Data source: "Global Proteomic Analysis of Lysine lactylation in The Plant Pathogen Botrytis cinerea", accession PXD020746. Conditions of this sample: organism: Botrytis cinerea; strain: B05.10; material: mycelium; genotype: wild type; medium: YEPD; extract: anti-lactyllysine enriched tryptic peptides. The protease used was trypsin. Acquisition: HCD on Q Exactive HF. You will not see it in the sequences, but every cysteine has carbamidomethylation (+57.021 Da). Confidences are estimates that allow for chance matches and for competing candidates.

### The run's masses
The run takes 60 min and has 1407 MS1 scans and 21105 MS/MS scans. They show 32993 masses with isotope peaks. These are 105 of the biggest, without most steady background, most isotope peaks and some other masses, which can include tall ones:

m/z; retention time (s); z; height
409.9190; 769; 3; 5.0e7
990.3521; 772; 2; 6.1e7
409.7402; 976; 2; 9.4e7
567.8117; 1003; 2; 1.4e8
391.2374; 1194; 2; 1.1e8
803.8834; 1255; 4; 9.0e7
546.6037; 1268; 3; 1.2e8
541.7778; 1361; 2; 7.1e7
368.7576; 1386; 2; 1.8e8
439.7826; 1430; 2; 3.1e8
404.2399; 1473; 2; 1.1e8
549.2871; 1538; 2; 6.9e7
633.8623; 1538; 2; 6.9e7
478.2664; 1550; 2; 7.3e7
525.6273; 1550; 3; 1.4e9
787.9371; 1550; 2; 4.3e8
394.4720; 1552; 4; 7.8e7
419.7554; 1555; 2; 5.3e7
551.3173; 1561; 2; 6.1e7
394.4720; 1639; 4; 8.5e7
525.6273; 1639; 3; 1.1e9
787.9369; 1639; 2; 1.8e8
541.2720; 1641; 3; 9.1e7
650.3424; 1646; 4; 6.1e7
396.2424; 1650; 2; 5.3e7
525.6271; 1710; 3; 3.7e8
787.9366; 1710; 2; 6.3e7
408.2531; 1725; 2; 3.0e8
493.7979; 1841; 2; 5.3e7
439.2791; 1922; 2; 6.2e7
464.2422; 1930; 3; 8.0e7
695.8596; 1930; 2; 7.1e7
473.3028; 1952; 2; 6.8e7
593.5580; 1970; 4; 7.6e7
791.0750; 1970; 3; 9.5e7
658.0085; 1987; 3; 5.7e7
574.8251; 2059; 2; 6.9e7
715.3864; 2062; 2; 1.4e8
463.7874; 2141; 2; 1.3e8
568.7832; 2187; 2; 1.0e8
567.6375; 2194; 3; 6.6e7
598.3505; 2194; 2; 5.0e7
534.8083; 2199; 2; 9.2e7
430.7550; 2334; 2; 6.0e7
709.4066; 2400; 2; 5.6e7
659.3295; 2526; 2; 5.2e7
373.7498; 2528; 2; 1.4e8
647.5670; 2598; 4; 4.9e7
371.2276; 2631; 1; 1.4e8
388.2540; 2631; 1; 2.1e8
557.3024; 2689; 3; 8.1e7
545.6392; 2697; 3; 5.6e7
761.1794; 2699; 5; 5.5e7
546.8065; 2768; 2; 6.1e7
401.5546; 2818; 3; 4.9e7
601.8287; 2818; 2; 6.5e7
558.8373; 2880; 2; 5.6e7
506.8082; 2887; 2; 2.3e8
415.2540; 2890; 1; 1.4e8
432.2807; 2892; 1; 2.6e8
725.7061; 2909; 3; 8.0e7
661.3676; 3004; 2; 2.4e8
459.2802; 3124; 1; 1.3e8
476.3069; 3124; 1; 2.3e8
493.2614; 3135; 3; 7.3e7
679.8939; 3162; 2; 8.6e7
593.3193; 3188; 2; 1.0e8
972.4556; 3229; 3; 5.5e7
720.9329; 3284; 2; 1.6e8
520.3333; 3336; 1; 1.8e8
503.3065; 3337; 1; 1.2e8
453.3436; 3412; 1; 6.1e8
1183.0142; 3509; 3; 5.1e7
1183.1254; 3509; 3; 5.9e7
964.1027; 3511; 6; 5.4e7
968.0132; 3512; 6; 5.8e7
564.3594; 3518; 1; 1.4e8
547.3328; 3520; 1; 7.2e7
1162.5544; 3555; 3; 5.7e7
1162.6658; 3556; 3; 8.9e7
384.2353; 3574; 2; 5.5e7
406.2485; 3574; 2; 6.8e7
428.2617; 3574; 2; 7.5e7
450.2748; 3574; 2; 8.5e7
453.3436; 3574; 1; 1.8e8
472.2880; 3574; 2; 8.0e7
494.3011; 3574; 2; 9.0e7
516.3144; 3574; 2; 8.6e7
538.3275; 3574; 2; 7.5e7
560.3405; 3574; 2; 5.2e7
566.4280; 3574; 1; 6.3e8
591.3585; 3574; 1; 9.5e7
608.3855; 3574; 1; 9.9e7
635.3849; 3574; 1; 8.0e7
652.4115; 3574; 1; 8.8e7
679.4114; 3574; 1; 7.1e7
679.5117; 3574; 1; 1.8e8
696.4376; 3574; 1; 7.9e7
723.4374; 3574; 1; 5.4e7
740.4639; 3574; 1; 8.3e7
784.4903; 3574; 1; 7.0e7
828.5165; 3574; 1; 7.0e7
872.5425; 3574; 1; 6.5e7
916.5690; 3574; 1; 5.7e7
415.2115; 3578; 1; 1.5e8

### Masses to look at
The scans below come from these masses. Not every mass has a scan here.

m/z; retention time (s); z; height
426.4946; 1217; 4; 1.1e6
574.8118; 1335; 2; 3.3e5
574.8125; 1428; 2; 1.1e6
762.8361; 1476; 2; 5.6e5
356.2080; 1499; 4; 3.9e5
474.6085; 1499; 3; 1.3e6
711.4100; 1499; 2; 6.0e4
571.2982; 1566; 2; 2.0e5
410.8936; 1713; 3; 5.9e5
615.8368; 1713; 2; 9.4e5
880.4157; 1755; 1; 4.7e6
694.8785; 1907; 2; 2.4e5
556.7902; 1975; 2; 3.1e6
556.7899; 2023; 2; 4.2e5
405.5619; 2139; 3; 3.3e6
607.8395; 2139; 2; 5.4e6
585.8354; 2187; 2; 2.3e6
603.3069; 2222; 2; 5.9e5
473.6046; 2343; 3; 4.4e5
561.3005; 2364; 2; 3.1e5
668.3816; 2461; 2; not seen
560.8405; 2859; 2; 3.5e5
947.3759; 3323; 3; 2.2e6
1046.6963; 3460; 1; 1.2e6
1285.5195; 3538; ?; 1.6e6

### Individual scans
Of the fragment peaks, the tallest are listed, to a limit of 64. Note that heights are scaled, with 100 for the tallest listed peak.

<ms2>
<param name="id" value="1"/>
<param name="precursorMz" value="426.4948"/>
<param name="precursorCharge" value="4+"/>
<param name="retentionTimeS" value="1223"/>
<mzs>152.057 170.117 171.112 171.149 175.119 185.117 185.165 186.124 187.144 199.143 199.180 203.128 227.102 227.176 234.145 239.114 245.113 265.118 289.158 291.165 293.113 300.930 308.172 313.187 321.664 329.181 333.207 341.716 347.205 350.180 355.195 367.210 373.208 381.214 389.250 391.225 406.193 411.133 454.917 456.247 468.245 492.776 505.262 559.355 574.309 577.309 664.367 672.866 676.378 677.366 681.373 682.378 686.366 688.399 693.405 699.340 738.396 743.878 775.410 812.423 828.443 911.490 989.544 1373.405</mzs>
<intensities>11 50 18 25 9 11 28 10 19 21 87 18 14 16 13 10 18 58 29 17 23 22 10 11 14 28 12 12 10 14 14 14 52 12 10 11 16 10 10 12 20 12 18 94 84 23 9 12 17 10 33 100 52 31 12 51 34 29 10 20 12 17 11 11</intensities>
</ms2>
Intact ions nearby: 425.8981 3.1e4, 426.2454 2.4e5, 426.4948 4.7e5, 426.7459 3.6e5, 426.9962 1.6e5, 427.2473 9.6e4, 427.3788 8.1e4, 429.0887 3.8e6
Annotation: y3 = 291.165; y4 = 406.193; y5 = 505.262; y6++ = 321.664; y7 = 699.340; y7++ = 350.180; y8 = 812.423; y9 = 911.490; y9++ = 456.247; b3 = 367.210; b6 = 693.405; b6++ = 347.205; y2-H2O = 186.124; b5-NH3 = 577.309; b5-NH3++ = 289.158; b6-NH3 = 676.378
Best candidate: KTHINVVVIGHVDSGK (prob. 99%)

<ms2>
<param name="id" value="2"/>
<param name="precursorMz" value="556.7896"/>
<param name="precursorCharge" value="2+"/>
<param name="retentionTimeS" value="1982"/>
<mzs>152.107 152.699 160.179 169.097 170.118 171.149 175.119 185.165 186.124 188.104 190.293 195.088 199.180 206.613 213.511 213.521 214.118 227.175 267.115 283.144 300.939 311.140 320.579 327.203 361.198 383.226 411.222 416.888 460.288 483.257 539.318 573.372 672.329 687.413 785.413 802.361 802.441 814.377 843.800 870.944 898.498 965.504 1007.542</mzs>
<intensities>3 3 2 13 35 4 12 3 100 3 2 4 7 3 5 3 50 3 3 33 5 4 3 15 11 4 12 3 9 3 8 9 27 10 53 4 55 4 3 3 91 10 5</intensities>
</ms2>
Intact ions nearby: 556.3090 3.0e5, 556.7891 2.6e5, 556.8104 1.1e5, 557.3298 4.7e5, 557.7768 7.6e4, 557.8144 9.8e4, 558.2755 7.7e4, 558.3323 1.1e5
Annotation: y1 = 175.119; y3 = 460.288; y4 = 573.372; y5 = 687.413; y6 = 802.441; y7 = 965.504; y7++ = 483.257; b2 = 311.140; y6-NH3 = 785.413; a2 = 283.144
Best candidate: FYDNLAK[hydroxyisobutyryl]R (prob. 85%)

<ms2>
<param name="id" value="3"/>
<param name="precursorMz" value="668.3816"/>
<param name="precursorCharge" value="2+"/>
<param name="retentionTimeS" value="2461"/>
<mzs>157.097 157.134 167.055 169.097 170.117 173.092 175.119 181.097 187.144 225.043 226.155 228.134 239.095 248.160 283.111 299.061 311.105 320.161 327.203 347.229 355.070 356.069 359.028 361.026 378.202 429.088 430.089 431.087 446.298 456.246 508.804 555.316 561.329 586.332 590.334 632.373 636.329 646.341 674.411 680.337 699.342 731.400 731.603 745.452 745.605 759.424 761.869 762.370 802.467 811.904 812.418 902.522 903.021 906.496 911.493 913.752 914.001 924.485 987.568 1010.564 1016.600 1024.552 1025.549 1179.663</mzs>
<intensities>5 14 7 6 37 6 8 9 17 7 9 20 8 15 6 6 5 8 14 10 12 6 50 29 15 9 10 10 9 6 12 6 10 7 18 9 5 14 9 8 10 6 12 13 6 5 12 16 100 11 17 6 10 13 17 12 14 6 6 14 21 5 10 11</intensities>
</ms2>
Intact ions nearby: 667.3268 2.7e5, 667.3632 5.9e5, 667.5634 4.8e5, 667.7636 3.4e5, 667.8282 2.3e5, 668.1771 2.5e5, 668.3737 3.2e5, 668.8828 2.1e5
Annotation: y2 = 248.160; y3 = 347.229; y4 = 446.298; y5 = 561.329; y6 = 674.411; y7 = 745.452; y8 = 802.467; y9 = 1016.600; y9++ = 508.804; y10 = 1179.663; y10++ = 590.334; b2 = 157.097; b3 = 320.161
Best candidate: GVYK[hydroxyisobutyryl]GAIDVVTK (prob. 90%)

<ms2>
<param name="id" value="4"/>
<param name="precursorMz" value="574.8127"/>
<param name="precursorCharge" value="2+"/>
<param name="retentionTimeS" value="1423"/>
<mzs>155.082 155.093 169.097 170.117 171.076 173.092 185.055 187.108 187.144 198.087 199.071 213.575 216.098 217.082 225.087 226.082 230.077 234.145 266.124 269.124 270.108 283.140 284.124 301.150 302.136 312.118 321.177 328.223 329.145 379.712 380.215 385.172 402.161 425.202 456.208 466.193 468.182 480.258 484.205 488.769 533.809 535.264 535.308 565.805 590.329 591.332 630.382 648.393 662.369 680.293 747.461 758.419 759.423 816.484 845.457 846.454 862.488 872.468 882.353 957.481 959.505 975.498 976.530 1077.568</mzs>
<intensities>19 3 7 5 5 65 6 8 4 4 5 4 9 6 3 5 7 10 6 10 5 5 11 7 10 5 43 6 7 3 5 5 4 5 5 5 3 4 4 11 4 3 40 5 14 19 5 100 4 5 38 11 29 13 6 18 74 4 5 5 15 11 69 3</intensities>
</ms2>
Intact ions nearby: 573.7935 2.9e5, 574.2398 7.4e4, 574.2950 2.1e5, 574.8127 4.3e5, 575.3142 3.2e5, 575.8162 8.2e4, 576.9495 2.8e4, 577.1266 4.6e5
Annotation: y2 = 234.145; y3 = 321.177; y4 = 535.308; y5 = 648.393; y6 = 747.461; y7 = 862.488; y8 = 976.530; y8++ = 488.769; b2 = 173.092; b4 = 402.161; y5-H2O = 630.382; y7-NH3 = 845.457; y8-NH3 = 959.505; y8-NH3++ = 480.258; b2-H2O = 155.082; b3-H2O = 269.124; b3-NH3 = 270.108; b5-NH3 = 484.205; prec-H2O++ = 565.805; int(TN-H2O) = 198.087; int(TN) = 216.098; int(ND) = 230.077; int(LK[hydroxyisobutyryl]) = 328.223; int(NDV) = 329.145
Best candidate: ATNDVLK[hydroxyisobutyryl]SSK (prob. 90%)

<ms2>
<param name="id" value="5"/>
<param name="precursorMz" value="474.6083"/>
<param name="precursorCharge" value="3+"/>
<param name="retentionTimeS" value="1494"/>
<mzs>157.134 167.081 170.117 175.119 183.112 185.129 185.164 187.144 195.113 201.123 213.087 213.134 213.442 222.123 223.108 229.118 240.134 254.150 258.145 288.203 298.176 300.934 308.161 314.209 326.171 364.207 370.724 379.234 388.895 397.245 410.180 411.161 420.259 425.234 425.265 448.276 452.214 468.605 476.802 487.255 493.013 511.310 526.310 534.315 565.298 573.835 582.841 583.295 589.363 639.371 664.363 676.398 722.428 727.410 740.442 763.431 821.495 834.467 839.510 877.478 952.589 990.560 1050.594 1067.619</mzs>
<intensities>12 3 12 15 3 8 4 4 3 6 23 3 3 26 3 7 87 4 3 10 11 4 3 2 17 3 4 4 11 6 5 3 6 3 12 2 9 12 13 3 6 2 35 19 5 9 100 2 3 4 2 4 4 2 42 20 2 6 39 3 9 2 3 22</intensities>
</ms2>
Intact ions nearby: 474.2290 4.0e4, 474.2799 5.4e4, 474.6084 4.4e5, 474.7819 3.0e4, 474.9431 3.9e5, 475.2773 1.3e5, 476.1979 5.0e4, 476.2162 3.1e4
Annotation: y1 = 175.119; y2 = 288.203; y3 = 425.265; y3++ = 213.134; y4 = 526.310; y5 = 740.442; y5++ = 370.724; y6 = 839.510; y6++ = 420.259; y7 = 952.589; y7++ = 476.802; y8 = 1067.619; y8++ = 534.315; y9++ = 582.841; y9+++ = 388.895; b2 = 258.145; y5-H2O = 722.428; y6-H2O = 821.495; y8-NH3 = 1050.594; y9-H2O++ = 573.835; b2-H2O = 240.134; b4-H2O = 452.214; b5-H2O = 565.298; b6-H2O = 664.363; prec-H2O+++ = 468.605; int(DL-CO) = 201.123; int(PD) = 213.087; int(DL) = 229.118; int(VK[hydroxyisobutyryl]) = 314.209; int(PDL) = 326.171; int(PDLVK[hydroxyisobutyryl]) = 639.371
Best candidate: EKPDLVK[hydroxyisobutyryl]THLR (prob. 90%)

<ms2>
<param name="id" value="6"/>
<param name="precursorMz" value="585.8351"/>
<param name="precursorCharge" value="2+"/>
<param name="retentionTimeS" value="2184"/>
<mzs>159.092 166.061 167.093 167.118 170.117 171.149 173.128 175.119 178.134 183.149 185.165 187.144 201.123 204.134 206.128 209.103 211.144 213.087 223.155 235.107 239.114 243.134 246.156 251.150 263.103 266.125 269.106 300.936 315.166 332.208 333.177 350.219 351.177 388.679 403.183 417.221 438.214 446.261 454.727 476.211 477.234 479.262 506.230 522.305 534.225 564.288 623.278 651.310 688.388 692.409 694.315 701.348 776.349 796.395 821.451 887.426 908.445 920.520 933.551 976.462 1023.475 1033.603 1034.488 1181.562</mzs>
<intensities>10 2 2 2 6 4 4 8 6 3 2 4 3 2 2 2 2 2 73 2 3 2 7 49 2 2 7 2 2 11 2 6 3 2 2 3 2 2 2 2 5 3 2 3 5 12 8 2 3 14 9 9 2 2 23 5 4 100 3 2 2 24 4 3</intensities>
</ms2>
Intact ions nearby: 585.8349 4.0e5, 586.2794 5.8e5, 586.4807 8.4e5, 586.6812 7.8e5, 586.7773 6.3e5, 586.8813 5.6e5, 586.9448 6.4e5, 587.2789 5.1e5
Annotation: y1 = 175.119; y4 = 522.305; y6 = 692.409; y7 = 821.451; y8 = 920.520; y9 = 1033.603; b2 = 251.150; b3 = 350.219; b4 = 479.262; b3-H2O = 332.208; a2 = 223.155; int(TV-CO) = 173.128; int(TV) = 201.123
Best candidate: HIVEGIFTVR (prob. 50%) or HLVEFSVLAR (prob. 40%)
More than one peptide fits the precursor and some of the fragments.
Likely interfering peptide: MHAGHIEVTPDHHGNIFFWHFQNR [z=5] - b2 = 269.106; y3 = 417.221; b5 = 534.225; y4 = 564.288; y5 = 701.348; b7 = 776.349; y6 = 887.426; b9 = 976.462; y8 = 1181.562

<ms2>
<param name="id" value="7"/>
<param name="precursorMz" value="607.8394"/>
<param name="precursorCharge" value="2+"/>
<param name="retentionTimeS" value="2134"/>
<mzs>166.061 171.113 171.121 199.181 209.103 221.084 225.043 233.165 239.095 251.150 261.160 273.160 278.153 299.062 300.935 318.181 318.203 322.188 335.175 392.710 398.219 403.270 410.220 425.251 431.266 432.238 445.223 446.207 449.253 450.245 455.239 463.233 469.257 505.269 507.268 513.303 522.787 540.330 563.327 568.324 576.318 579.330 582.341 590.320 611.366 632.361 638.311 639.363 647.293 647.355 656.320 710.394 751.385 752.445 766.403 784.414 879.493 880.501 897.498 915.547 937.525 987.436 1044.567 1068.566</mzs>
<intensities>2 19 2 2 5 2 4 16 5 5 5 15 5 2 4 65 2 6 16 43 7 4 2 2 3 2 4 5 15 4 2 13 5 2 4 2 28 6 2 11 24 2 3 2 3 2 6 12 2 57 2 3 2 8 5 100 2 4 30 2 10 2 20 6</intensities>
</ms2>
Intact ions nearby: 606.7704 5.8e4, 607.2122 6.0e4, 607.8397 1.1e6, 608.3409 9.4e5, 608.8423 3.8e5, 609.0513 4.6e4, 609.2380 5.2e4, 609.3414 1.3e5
Annotation: y2 = 278.153; y3 = 335.175; y4 = 463.233; y5 = 576.318; y6 = 647.355; y7 = 784.414; y7++ = 392.710; y8 = 897.498; y8++ = 449.253; y9 = 1044.567; y9++ = 522.787; y10++ = 579.330; b2 = 171.113; b3 = 318.181; b4 = 431.266; b5 = 568.324; b6 = 639.363; b7 = 752.445; b8 = 880.501; b9 = 937.525; b10 = 1068.566; y4-H2O = 445.223; y4-NH3 = 446.207; b8-NH3++ = 432.238; a4 = 403.270; a5 = 540.330; a6 = 611.366; int(HA) = 209.103; int(IF-CO) = 233.165; int(IH) = 251.150; int(IF) = 261.160; int(IHA) = 322.188; int(FIH) = 398.219; int(HAIQ) = 450.245; int(FIHA) = 469.257
Best candidate: GIFIHAIQGMK (prob. 99%)

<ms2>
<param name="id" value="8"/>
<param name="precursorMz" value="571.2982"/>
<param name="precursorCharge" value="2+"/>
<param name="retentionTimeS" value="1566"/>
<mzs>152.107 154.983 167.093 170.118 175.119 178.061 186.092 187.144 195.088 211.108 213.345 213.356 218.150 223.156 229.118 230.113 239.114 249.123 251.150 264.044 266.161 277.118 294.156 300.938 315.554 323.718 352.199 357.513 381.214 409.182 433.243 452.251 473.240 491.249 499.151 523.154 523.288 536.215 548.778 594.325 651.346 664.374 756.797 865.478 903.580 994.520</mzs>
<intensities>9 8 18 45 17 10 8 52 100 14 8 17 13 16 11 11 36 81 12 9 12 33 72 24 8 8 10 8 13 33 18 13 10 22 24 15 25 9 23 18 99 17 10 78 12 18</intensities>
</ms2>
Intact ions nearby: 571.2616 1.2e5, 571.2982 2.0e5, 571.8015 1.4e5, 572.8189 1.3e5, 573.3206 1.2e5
Annotation: y2 = 218.150; y3 = 381.214; y4 = 452.251; y5 = 523.288; y6 = 594.325; y7 = 651.346; y8 = 865.478; y8++ = 433.243; y9 = 994.520; b2 = 277.118; b3 = 491.249; b3-H2O = 473.240; a2 = 249.123
Best candidate: FEK[hydroxyisobutyryl]GAAAYAK (prob. 90%)

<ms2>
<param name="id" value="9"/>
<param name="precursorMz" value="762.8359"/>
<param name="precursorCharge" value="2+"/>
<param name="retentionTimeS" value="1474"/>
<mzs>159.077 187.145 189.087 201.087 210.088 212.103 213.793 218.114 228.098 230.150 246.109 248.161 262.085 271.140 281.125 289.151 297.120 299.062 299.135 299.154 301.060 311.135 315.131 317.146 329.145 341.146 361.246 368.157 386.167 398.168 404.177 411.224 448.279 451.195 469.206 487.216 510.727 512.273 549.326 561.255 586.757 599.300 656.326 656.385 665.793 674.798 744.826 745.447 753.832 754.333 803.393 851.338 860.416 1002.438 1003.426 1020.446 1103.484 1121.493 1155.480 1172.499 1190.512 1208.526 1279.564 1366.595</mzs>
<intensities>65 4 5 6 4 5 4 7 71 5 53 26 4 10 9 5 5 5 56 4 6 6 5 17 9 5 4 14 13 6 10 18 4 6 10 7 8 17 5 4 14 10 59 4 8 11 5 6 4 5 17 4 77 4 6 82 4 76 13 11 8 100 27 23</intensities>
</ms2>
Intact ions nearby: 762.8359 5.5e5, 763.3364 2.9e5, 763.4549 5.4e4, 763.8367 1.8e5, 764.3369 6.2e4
Annotation: y2 = 248.161; y3 = 411.224; y4 = 512.273; y5 = 599.300; y6 = 656.326; y7 = 803.393; y8 = 860.416; y9 = 1020.446; y9++ = 510.727; y10 = 1121.493; y10++ = 561.255; y11 = 1208.526; y12 = 1279.564; y13 = 1366.595; b2 = 159.077; b3 = 246.109; b4 = 317.146; b5 = 404.177; y2-H2O = 230.150; y9-H2O = 1002.438; y9-NH3 = 1003.426; y10-H2O = 1103.484; y11-H2O = 1190.512; y13-H2O++ = 674.798; b3-H2O = 228.098; b4-H2O = 299.135; b5-H2O = 386.167; b6-H2O = 487.216; b9-H2O = 851.338; a3 = 218.114; a4 = 289.151; prec-H2O++ = 753.832; int(ST) = 189.087; int(TC) = 262.085; prec-H2O++ isotope = 754.333
Best candidate: SASASTCGFGSTYTK (prob. 99%)

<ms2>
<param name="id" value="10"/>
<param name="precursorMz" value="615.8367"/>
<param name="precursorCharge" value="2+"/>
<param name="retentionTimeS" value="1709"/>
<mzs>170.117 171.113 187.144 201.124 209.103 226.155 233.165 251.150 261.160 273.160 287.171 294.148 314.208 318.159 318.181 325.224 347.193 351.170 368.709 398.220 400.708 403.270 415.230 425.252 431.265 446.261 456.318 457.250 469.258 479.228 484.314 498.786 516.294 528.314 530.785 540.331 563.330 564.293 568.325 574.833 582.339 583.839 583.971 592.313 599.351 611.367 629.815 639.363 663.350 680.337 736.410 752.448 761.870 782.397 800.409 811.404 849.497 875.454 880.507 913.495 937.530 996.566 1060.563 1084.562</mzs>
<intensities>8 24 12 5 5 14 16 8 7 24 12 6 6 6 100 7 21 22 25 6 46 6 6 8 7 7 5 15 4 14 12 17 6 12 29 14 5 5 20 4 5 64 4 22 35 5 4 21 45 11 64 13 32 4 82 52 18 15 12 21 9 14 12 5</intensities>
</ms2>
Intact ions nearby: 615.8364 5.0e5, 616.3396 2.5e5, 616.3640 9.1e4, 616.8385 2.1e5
Against scan 7, this peptide measures about 15.99 Da heavier. Recurring here: scan 7's b2, b3, b4, b5, b6, b7, b8 and b9. Moved by the same mass: scan 7's b10 to 1084.562, y2 to 294.148, y3 to 351.170, y4 to 479.228, y5 to 592.313.
Annotation: y2 = 294.148; y3 = 351.170; y4 = 479.228; y5 = 592.313; y6 = 663.350; y7 = 800.409; y7++ = 400.708; y8 = 913.495; y8++ = 457.250; y9 = 1060.563; y9++ = 530.785; b2 = 171.113; b3 = 318.181; b4 = 431.265; b5 = 568.325; b6 = 639.363; b7 = 752.448; b8 = 880.507; b9 = 937.530; b10 = 1084.562; y3-CH4SO = 287.171; y4-CH4SO = 415.230; y5-CH4SO = 528.314; y6-CH4SO = 599.351; y7-CH4SO = 736.410; y7-CH4SO++ = 368.709; y8-CH4SO = 849.497; y8-CH4SO++ = 425.252; y9-CH4SO = 996.566; y9-CH4SO++ = 498.786; a4 = 403.270; a5 = 540.331; a6 = 611.367; prec-CH4SO++ = 583.839; int(HA) = 209.103; int(IF-CO) = 233.165; int(IH) = 251.150; int(IF) = 261.160; int(FIH) = 398.220; int(FIHA) = 469.258
Best candidate: GIFIHAIQGM[Oxidation]K (prob. 99%)

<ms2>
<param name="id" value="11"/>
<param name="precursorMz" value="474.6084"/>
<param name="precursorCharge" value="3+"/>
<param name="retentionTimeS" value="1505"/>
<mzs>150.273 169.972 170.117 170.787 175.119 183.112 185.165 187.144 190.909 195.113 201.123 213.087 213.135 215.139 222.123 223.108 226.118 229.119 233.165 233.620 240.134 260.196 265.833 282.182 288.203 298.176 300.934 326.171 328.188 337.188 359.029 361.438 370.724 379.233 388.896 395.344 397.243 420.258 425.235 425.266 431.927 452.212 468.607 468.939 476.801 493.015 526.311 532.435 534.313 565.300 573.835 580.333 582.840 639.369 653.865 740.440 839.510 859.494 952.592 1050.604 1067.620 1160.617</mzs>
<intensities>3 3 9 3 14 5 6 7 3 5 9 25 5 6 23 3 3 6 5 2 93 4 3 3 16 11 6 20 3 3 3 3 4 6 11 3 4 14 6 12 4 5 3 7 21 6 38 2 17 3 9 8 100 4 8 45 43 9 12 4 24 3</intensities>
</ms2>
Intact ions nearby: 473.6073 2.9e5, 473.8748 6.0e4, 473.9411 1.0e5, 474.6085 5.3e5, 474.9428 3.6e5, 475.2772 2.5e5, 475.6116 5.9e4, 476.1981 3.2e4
Same precursor as scan 5 and at about the same time. Recurring here: scan 5's y6, y6++, y7, y7++, y8, y8++, y9++ and y9+++.
Annotation: y1 = 175.119; y2 = 288.203; y3 = 425.266; y3++ = 213.135; y4 = 526.311; y5 = 740.440; y5++ = 370.724; y6 = 839.510; y6++ = 420.258; y7 = 952.592; y7++ = 476.801; y8 = 1067.620; y8++ = 534.313; y9++ = 582.840; y9+++ = 388.896; y9-H2O++ = 573.835; b2-H2O = 240.134; b3-H2O = 337.188; b4-H2O = 452.212; b5-H2O = 565.300; prec-H2O+++ = 468.607; int(DL-CO) = 201.123; int(PD) = 213.087; int(DL) = 229.119; int(PDL) = 326.171; int(DLV) = 328.188; int(PDLVK[hydroxyisobutyryl]) = 639.369
Best candidate: EKPDLVK[hydroxyisobutyryl]THLR (prob. 90%)

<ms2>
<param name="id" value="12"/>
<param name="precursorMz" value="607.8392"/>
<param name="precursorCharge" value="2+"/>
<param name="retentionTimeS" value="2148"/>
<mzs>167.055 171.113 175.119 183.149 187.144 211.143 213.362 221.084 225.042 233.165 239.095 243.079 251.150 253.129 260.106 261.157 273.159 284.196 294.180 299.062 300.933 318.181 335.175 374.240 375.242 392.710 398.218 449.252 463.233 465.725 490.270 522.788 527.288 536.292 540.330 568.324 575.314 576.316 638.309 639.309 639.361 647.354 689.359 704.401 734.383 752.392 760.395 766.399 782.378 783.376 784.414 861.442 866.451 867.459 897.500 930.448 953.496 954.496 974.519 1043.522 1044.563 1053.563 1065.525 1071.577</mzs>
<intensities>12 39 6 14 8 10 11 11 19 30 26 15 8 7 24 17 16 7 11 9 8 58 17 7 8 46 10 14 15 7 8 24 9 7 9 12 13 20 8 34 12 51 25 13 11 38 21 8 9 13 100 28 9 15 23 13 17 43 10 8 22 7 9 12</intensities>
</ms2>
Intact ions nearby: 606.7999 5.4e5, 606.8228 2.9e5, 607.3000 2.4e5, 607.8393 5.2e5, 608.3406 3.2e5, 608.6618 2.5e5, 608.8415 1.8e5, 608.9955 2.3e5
Same precursor as scan 7 and at about the same time. Shared peaks include scan 7's y5, y6, y7, y7++, y8, y8++, y9 and y9++.
Annotation: y3 = 335.175; y4 = 463.233; y5 = 576.316; y6 = 647.354; y7 = 784.414; y7++ = 392.710; y8 = 897.500; y8++ = 449.252; y9 = 1044.563; y9++ = 522.788; b2 = 171.113; b3 = 318.181; b5 = 568.324; b6 = 639.361; a5 = 540.330; int(FIH) = 398.218
Best candidate: GIFIHAIQGMK (prob. 99%)

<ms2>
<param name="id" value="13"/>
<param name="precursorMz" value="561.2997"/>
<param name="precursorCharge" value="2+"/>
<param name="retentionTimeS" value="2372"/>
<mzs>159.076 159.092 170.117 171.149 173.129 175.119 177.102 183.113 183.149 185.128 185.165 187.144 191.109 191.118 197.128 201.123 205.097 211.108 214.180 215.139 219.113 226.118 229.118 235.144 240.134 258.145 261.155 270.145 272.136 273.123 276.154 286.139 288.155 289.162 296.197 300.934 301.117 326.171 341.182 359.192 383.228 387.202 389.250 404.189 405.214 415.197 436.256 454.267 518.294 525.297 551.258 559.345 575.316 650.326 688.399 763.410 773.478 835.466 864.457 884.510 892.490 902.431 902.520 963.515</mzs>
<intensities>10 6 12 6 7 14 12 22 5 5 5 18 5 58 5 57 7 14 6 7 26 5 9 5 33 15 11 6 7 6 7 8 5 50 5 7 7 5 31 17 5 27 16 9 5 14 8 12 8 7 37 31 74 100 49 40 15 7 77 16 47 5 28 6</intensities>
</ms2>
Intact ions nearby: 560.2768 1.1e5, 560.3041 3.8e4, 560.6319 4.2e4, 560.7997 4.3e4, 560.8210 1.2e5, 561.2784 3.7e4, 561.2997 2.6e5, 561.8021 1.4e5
Annotation: y1 = 175.119; y2 = 289.162; y3 = 404.189; y4 = 551.258; y5 = 650.326; y6 = 763.410; y7 = 864.457; b2 = 159.076; b3 = 258.145; b4 = 359.192; y2-NH3 = 272.136; b3-H2O = 240.134; b4-H2O = 341.182; b5-H2O = 454.267; int(SVT-H2O) = 270.145; int(SVT) = 288.155
Best candidate: ASVTIVFDNR (prob. 99%)

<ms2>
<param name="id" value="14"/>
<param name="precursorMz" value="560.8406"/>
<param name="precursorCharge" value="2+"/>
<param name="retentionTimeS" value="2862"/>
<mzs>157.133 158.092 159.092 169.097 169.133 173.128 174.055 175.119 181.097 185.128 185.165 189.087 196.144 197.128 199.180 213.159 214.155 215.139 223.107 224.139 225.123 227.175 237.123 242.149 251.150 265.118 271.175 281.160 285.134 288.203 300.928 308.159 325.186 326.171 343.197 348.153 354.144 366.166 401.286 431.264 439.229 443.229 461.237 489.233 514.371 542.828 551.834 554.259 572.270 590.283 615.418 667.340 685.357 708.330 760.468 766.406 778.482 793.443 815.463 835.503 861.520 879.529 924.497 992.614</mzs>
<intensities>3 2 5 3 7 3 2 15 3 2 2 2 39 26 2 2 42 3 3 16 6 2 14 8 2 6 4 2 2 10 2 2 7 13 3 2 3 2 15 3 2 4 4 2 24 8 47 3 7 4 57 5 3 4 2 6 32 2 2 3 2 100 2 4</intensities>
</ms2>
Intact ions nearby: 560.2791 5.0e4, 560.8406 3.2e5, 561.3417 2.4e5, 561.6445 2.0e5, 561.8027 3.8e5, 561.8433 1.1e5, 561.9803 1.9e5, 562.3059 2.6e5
Annotation: y1 = 175.119; y2 = 288.203; y3 = 401.286; y4 = 514.371; y5 = 615.418; y6 = 778.482; y7 = 879.529; y8 = 992.614; b2 = 242.149; b3 = 343.197; y1-NH3 = 158.092; y2-NH3 = 271.175; y6-H2O = 760.468; y7-H2O = 861.520; y7-H2O++ = 431.264; b2-H2O = 224.139; b2-NH3 = 225.123; b3-H2O = 325.186; b3-NH3 = 326.171; b4-NH3 = 489.233; b5-NH3 = 590.283; b7-H2O = 815.463; a2 = 214.155; prec-H2O++ = 551.834; int(IT-H2O) = 197.128; int(LI-CO) = 199.180; int(IT) = 215.139; int(LI) = 227.175; int(TY-CO) = 237.123; int(TY) = 265.118; int(TYT-H2O) = 348.153; int(TYT) = 366.166
Best candidate: QITYTLILR (prob. 99%)

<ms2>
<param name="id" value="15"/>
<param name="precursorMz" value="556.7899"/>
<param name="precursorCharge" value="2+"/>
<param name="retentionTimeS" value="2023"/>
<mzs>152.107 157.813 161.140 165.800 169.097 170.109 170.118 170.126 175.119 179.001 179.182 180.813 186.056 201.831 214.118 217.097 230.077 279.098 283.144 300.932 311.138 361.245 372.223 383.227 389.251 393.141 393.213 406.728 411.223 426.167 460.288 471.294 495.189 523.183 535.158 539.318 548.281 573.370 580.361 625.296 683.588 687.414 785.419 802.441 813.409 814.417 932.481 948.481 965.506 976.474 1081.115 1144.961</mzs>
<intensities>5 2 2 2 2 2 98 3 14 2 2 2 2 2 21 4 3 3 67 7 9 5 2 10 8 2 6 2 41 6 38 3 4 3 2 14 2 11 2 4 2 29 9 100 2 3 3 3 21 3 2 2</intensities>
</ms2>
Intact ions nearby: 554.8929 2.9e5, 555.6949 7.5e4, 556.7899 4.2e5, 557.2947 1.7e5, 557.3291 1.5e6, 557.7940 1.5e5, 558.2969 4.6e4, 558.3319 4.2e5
Same precursor as scan 2. Shared peaks include scan 2's b2, y1, y3, y4, y5, y6 and y7.
Annotation: y1 = 175.119; y2 = 389.251; y3 = 460.288; y4 = 573.370; y5 = 687.414; y6 = 802.441; y7 = 965.506; b2 = 311.138; b3 = 426.167; y2-NH3 = 372.223; y6-NH3 = 785.419; y6-NH3++ = 393.213; y7-NH3 = 948.481; b4-NH3 = 523.183; a2 = 283.144; prec-NH3++ = 548.281; int(DN) = 230.077; int(YD) = 279.098; int(YDN) = 393.141
Best candidate: FYDNLAK[hydroxyisobutyryl]R (prob. 90%)

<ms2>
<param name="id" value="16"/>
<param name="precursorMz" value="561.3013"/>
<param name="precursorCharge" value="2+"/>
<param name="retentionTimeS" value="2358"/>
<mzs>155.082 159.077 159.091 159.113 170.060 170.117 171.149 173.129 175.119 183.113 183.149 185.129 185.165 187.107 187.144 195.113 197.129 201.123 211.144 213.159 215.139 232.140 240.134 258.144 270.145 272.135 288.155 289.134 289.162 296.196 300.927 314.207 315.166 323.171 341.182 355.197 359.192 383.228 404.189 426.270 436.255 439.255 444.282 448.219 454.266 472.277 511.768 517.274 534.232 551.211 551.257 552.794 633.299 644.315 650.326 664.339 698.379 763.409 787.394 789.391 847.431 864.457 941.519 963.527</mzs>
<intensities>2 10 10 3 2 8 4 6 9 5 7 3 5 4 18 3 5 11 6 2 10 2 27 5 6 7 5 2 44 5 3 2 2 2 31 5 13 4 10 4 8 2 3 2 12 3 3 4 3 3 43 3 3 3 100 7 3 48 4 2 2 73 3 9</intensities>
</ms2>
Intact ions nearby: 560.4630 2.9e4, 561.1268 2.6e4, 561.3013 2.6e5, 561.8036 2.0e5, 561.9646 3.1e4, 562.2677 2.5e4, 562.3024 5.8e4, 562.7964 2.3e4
Same precursor as scan 13 and at about the same time. Shared peaks include that scan's b4, y1, y2, y3, y4, y5, y6 and y7.
Annotation: y1 = 175.119; y2 = 289.162; y3 = 404.189; y4 = 551.257; y5 = 650.326; y6 = 763.409; y7 = 864.457; y8 = 963.527; b2 = 159.077; b3 = 258.144; b4 = 359.192; b5 = 472.277; y2-NH3 = 272.135; y4-NH3 = 534.232; y5-NH3 = 633.299; y7-NH3 = 847.431; y9-NH3++ = 517.274; b3-H2O = 240.134; b4-H2O = 341.182; b5-H2O = 454.266; a5 = 444.282; int(SV-CO) = 159.113; int(VT-CO) = 173.129; int(VT-H2O) = 183.113; int(IV-CO) = 185.165; int(SV) = 187.107; int(TI-CO) = 187.144; int(TI-H2O) = 197.129; int(VT) = 201.123; int(IV) = 213.159; int(TI) = 215.139; int(SVT-H2O) = 270.145; int(SVT) = 288.155; int(VTI-H2O) = 296.196; int(VTI) = 314.207
Best candidate: ASVTIVFDNR (prob. 99%)

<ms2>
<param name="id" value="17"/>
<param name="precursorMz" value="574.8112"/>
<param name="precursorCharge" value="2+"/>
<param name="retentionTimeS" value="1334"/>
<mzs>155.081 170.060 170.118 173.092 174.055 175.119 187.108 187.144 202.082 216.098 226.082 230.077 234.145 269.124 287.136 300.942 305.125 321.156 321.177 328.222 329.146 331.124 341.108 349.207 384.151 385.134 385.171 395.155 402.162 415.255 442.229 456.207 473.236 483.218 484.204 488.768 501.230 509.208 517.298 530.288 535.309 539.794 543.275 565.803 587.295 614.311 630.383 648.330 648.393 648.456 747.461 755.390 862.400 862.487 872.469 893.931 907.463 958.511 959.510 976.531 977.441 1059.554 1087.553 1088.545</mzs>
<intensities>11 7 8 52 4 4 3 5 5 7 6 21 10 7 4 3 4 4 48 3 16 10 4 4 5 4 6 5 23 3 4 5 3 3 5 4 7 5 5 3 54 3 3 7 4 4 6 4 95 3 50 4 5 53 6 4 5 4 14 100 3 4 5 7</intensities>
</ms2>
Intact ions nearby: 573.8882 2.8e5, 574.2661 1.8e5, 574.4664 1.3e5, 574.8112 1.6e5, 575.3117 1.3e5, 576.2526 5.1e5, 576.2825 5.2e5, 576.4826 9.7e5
The same precursor as scan 4. The peaks in common include scan 4's y2, y3, y4, y5, y6, y7, y8 and y8++.
Annotation: y2 = 234.145; y3 = 321.177; y4 = 535.309; y5 = 648.393; y6 = 747.461; y7 = 862.487; y8 = 976.531; y8++ = 488.768; b2 = 173.092; b3 = 287.136; b4 = 402.162; b5 = 501.230; b6 = 614.311; y4-H2O = 517.298; y5-H2O = 630.383; y8-H2O = 958.511; y8-NH3 = 959.510; y9-H2O++ = 530.288; b2-H2O = 155.081; b3-H2O = 269.124; b4-H2O = 384.151; b4-NH3 = 385.134; b5-H2O = 483.218; b5-NH3 = 484.204; a5 = 473.236; prec-H2O++ = 565.803; int(ND-CO) = 202.082; int(TN) = 216.098; int(ND) = 230.077; int(LK[hydroxyisobutyryl]) = 328.222; int(NDV) = 329.146; int(TND) = 331.124; int(LK[hydroxyisobutyryl]S) = 415.255; int(NDVL) = 442.229
Best candidate: ATNDVLK[hydroxyisobutyryl]SSK (prob. 90%)

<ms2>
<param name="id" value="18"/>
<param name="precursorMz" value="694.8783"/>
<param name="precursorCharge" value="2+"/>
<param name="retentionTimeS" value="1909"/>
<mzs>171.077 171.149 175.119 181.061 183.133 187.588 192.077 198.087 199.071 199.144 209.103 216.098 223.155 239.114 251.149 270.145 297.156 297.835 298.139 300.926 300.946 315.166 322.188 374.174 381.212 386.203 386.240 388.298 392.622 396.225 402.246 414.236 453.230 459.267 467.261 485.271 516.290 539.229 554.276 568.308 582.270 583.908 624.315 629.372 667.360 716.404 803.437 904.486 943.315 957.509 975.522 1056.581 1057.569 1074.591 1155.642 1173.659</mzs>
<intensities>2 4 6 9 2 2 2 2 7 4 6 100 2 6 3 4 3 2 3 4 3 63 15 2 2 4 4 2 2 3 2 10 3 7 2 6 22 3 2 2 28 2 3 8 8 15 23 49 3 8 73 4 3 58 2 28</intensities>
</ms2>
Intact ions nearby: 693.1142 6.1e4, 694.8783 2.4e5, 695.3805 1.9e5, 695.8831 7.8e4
Annotation: y1 = 175.119; y3 = 402.246; y4 = 459.267; y5 = 516.290; y6 = 629.372; y7 = 716.404; y8 = 803.437; y9 = 904.486; y10 = 975.522; y11 = 1074.591; y12 = 1173.659; b2 = 216.098; b3 = 315.166; b4 = 414.236; b5 = 485.271; y10-H2O = 957.509; y11-H2O = 1056.581; y11-NH3 = 1057.569; y12-H2O = 1155.642; b2-H2O = 198.087; b2-NH3 = 199.071; b3-H2O = 297.156; b3-NH3 = 298.139; b4-H2O = 396.225; b5-H2O = 467.261; b6-H2O = 568.308; a4 = 386.240; int(VV-CO) = 171.149; int(VV) = 199.144
Best candidate: SQVVATSSIGGLNR (prob. 99%)

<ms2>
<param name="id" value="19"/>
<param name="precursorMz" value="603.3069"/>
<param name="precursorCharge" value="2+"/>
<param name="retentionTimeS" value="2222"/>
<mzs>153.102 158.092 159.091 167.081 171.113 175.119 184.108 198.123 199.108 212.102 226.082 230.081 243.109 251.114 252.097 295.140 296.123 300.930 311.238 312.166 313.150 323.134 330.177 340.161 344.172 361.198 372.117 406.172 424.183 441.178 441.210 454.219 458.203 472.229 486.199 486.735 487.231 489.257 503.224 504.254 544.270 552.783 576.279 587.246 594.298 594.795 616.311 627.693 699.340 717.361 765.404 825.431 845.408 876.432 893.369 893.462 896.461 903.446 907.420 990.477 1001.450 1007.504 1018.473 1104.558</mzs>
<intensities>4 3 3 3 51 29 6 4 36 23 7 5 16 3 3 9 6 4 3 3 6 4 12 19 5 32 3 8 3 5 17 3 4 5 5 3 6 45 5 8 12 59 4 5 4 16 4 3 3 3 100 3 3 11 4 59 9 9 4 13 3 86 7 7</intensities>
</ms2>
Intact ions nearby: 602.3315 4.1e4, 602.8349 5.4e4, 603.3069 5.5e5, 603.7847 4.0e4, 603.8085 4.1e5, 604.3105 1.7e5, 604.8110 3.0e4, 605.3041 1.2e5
Annotation: y1 = 175.119; y2 = 361.198; y3 = 489.257; y5 = 765.404; y6 = 893.462; y7 = 1007.504; y7++ = 504.254; y8 = 1104.558; y8++ = 552.783; b2 = 199.108; b3 = 313.150; b4 = 441.210; b6 = 717.361; b7 = 845.408; y1-NH3 = 158.092; y2-NH3 = 344.172; y3-NH3 = 472.229; y6-NH3 = 876.432; y7-NH3 = 990.477; y8-NH3++ = 544.270; b3-H2O = 295.140; b3-NH3 = 296.123; b4-NH3 = 424.183; b5-NH3 = 587.246; b6-H2O = 699.340; a2 = 171.113; prec-H2O++ = 594.298; prec-NH3++ = 594.795; int(PN-CO) = 184.108; int(PN) = 212.102; int(NQ) = 243.109; int(PNQ) = 340.161; int(NQY) = 406.172; int(PNQY) = 503.224; int(PNQYL) = 616.311; immonium W = 159.091
Best candidate: TPNQYLQWR (prob. 99%)

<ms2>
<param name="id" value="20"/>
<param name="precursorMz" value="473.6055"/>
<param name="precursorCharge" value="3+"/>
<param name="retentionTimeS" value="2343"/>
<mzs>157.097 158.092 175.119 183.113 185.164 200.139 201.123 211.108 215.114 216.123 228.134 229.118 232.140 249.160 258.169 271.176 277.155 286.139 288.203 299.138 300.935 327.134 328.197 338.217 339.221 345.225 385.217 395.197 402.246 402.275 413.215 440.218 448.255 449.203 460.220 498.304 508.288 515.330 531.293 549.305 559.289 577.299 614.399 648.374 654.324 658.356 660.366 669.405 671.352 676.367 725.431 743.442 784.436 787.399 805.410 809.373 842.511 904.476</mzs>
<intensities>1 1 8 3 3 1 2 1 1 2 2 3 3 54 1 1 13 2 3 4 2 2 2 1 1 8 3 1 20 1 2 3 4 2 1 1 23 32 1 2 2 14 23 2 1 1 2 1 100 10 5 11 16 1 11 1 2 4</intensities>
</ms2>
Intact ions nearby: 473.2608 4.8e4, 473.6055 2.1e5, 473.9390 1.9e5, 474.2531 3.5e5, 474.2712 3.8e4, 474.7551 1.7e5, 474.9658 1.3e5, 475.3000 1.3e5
Annotation: y1 = 175.119; y2 = 288.203; y3 = 402.246; y4 = 515.330; y4++ = 258.169; y5 = 614.399; y6 = 743.442; y7 = 842.511; b4 = 448.255; b5 = 577.299; b6 = 676.367; b7 = 805.410; b8 = 904.476; y1-NH3 = 158.092; y2-NH3 = 271.176; y3-NH3 = 385.217; y4-NH3 = 498.304; y6-H2O = 725.431; b5-H2O = 559.289; b6-H2O = 658.356; b7-H2O = 787.399; a5 = 549.305; a6 = 648.374; int(GVE) = 286.139; int(YGVE) = 449.203
Best candidate: KYGVEVEVINLR (prob. 80%) or KYGVEVEVLNLR (prob. 20%)
The sequence fits with Ile and with Leu.

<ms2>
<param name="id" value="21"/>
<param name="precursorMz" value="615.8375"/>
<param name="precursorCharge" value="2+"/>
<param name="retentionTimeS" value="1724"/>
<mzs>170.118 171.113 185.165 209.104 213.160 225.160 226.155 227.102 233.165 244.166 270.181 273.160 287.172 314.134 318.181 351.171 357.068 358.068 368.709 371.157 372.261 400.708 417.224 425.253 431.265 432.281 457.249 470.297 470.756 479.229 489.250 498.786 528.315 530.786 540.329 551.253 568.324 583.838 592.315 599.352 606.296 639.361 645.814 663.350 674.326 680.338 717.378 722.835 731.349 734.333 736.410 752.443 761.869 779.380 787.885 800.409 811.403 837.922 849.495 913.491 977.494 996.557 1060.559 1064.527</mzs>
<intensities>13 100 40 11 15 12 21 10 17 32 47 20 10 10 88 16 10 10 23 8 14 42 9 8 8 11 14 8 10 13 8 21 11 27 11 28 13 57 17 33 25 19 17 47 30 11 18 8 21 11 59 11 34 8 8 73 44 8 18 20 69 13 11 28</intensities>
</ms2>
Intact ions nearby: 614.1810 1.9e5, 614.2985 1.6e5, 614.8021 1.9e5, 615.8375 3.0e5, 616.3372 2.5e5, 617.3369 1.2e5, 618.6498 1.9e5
Same precursor as scan 10 and at about the same time. Recurring here: scan 10's y5, y6, y7, y7++, y8, y8++, y9 and y9++.
Annotation: y3 = 351.171; y4 = 479.229; y5 = 592.315; y6 = 663.350; y7 = 800.409; y7++ = 400.708; y8 = 913.491; y8++ = 457.249; y9 = 1060.559; y9++ = 530.786; b2 = 171.113; b3 = 318.181; b4 = 431.265; b5 = 568.324; b6 = 639.361; b7 = 752.443; y3-CH4SO = 287.172; y5-CH4SO = 528.315; y6-CH4SO = 599.352; y7-CH4SO = 736.410; y7-CH4SO++ = 368.709; y8-CH4SO = 849.495; y8-CH4SO++ = 425.253; y9-CH4SO = 996.557; y9-CH4SO++ = 498.786; a5 = 540.329; prec-CH4SO++ = 583.838
Best candidate: GIFIHAIQGM[Oxidation]K (prob. 99%)

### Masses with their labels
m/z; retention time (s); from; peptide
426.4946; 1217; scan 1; KTHINVVVIGHVDSGK
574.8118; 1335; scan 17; ATNDVLK[hydroxyisobutyryl]SSK
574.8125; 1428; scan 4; ATNDVLK[hydroxyisobutyryl]SSK
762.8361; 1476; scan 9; SASASTCGFGSTYTK
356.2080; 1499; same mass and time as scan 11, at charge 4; EKPDLVK[hydroxyisobutyryl]THLR
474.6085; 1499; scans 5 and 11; EKPDLVK[hydroxyisobutyryl]THLR
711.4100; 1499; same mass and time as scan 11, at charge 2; EKPDLVK[hydroxyisobutyryl]THLR
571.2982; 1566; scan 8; FEK[hydroxyisobutyryl]GAAAYAK
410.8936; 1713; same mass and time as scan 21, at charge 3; GIFIHAIQGM[Oxidation]K
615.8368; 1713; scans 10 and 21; GIFIHAIQGM[Oxidation]K
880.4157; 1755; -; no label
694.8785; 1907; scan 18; SQVVATSSIGGLNR
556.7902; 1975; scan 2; FYDNLAK[hydroxyisobutyryl]R
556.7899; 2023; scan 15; FYDNLAK[hydroxyisobutyryl]R
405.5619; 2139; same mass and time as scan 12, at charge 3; GIFIHAIQGMK
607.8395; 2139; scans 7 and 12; GIFIHAIQGMK
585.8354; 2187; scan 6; HIVEGIFTVR (only a guess)
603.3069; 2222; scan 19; TPNQYLQWR
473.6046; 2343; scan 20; KYGVEVEVINLR (I or L uncertain)
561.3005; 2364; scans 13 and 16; ASVTIVFDNR
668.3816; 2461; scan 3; GVYK[hydroxyisobutyryl]GAIDVVTK
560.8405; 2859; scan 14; QITYTLILR
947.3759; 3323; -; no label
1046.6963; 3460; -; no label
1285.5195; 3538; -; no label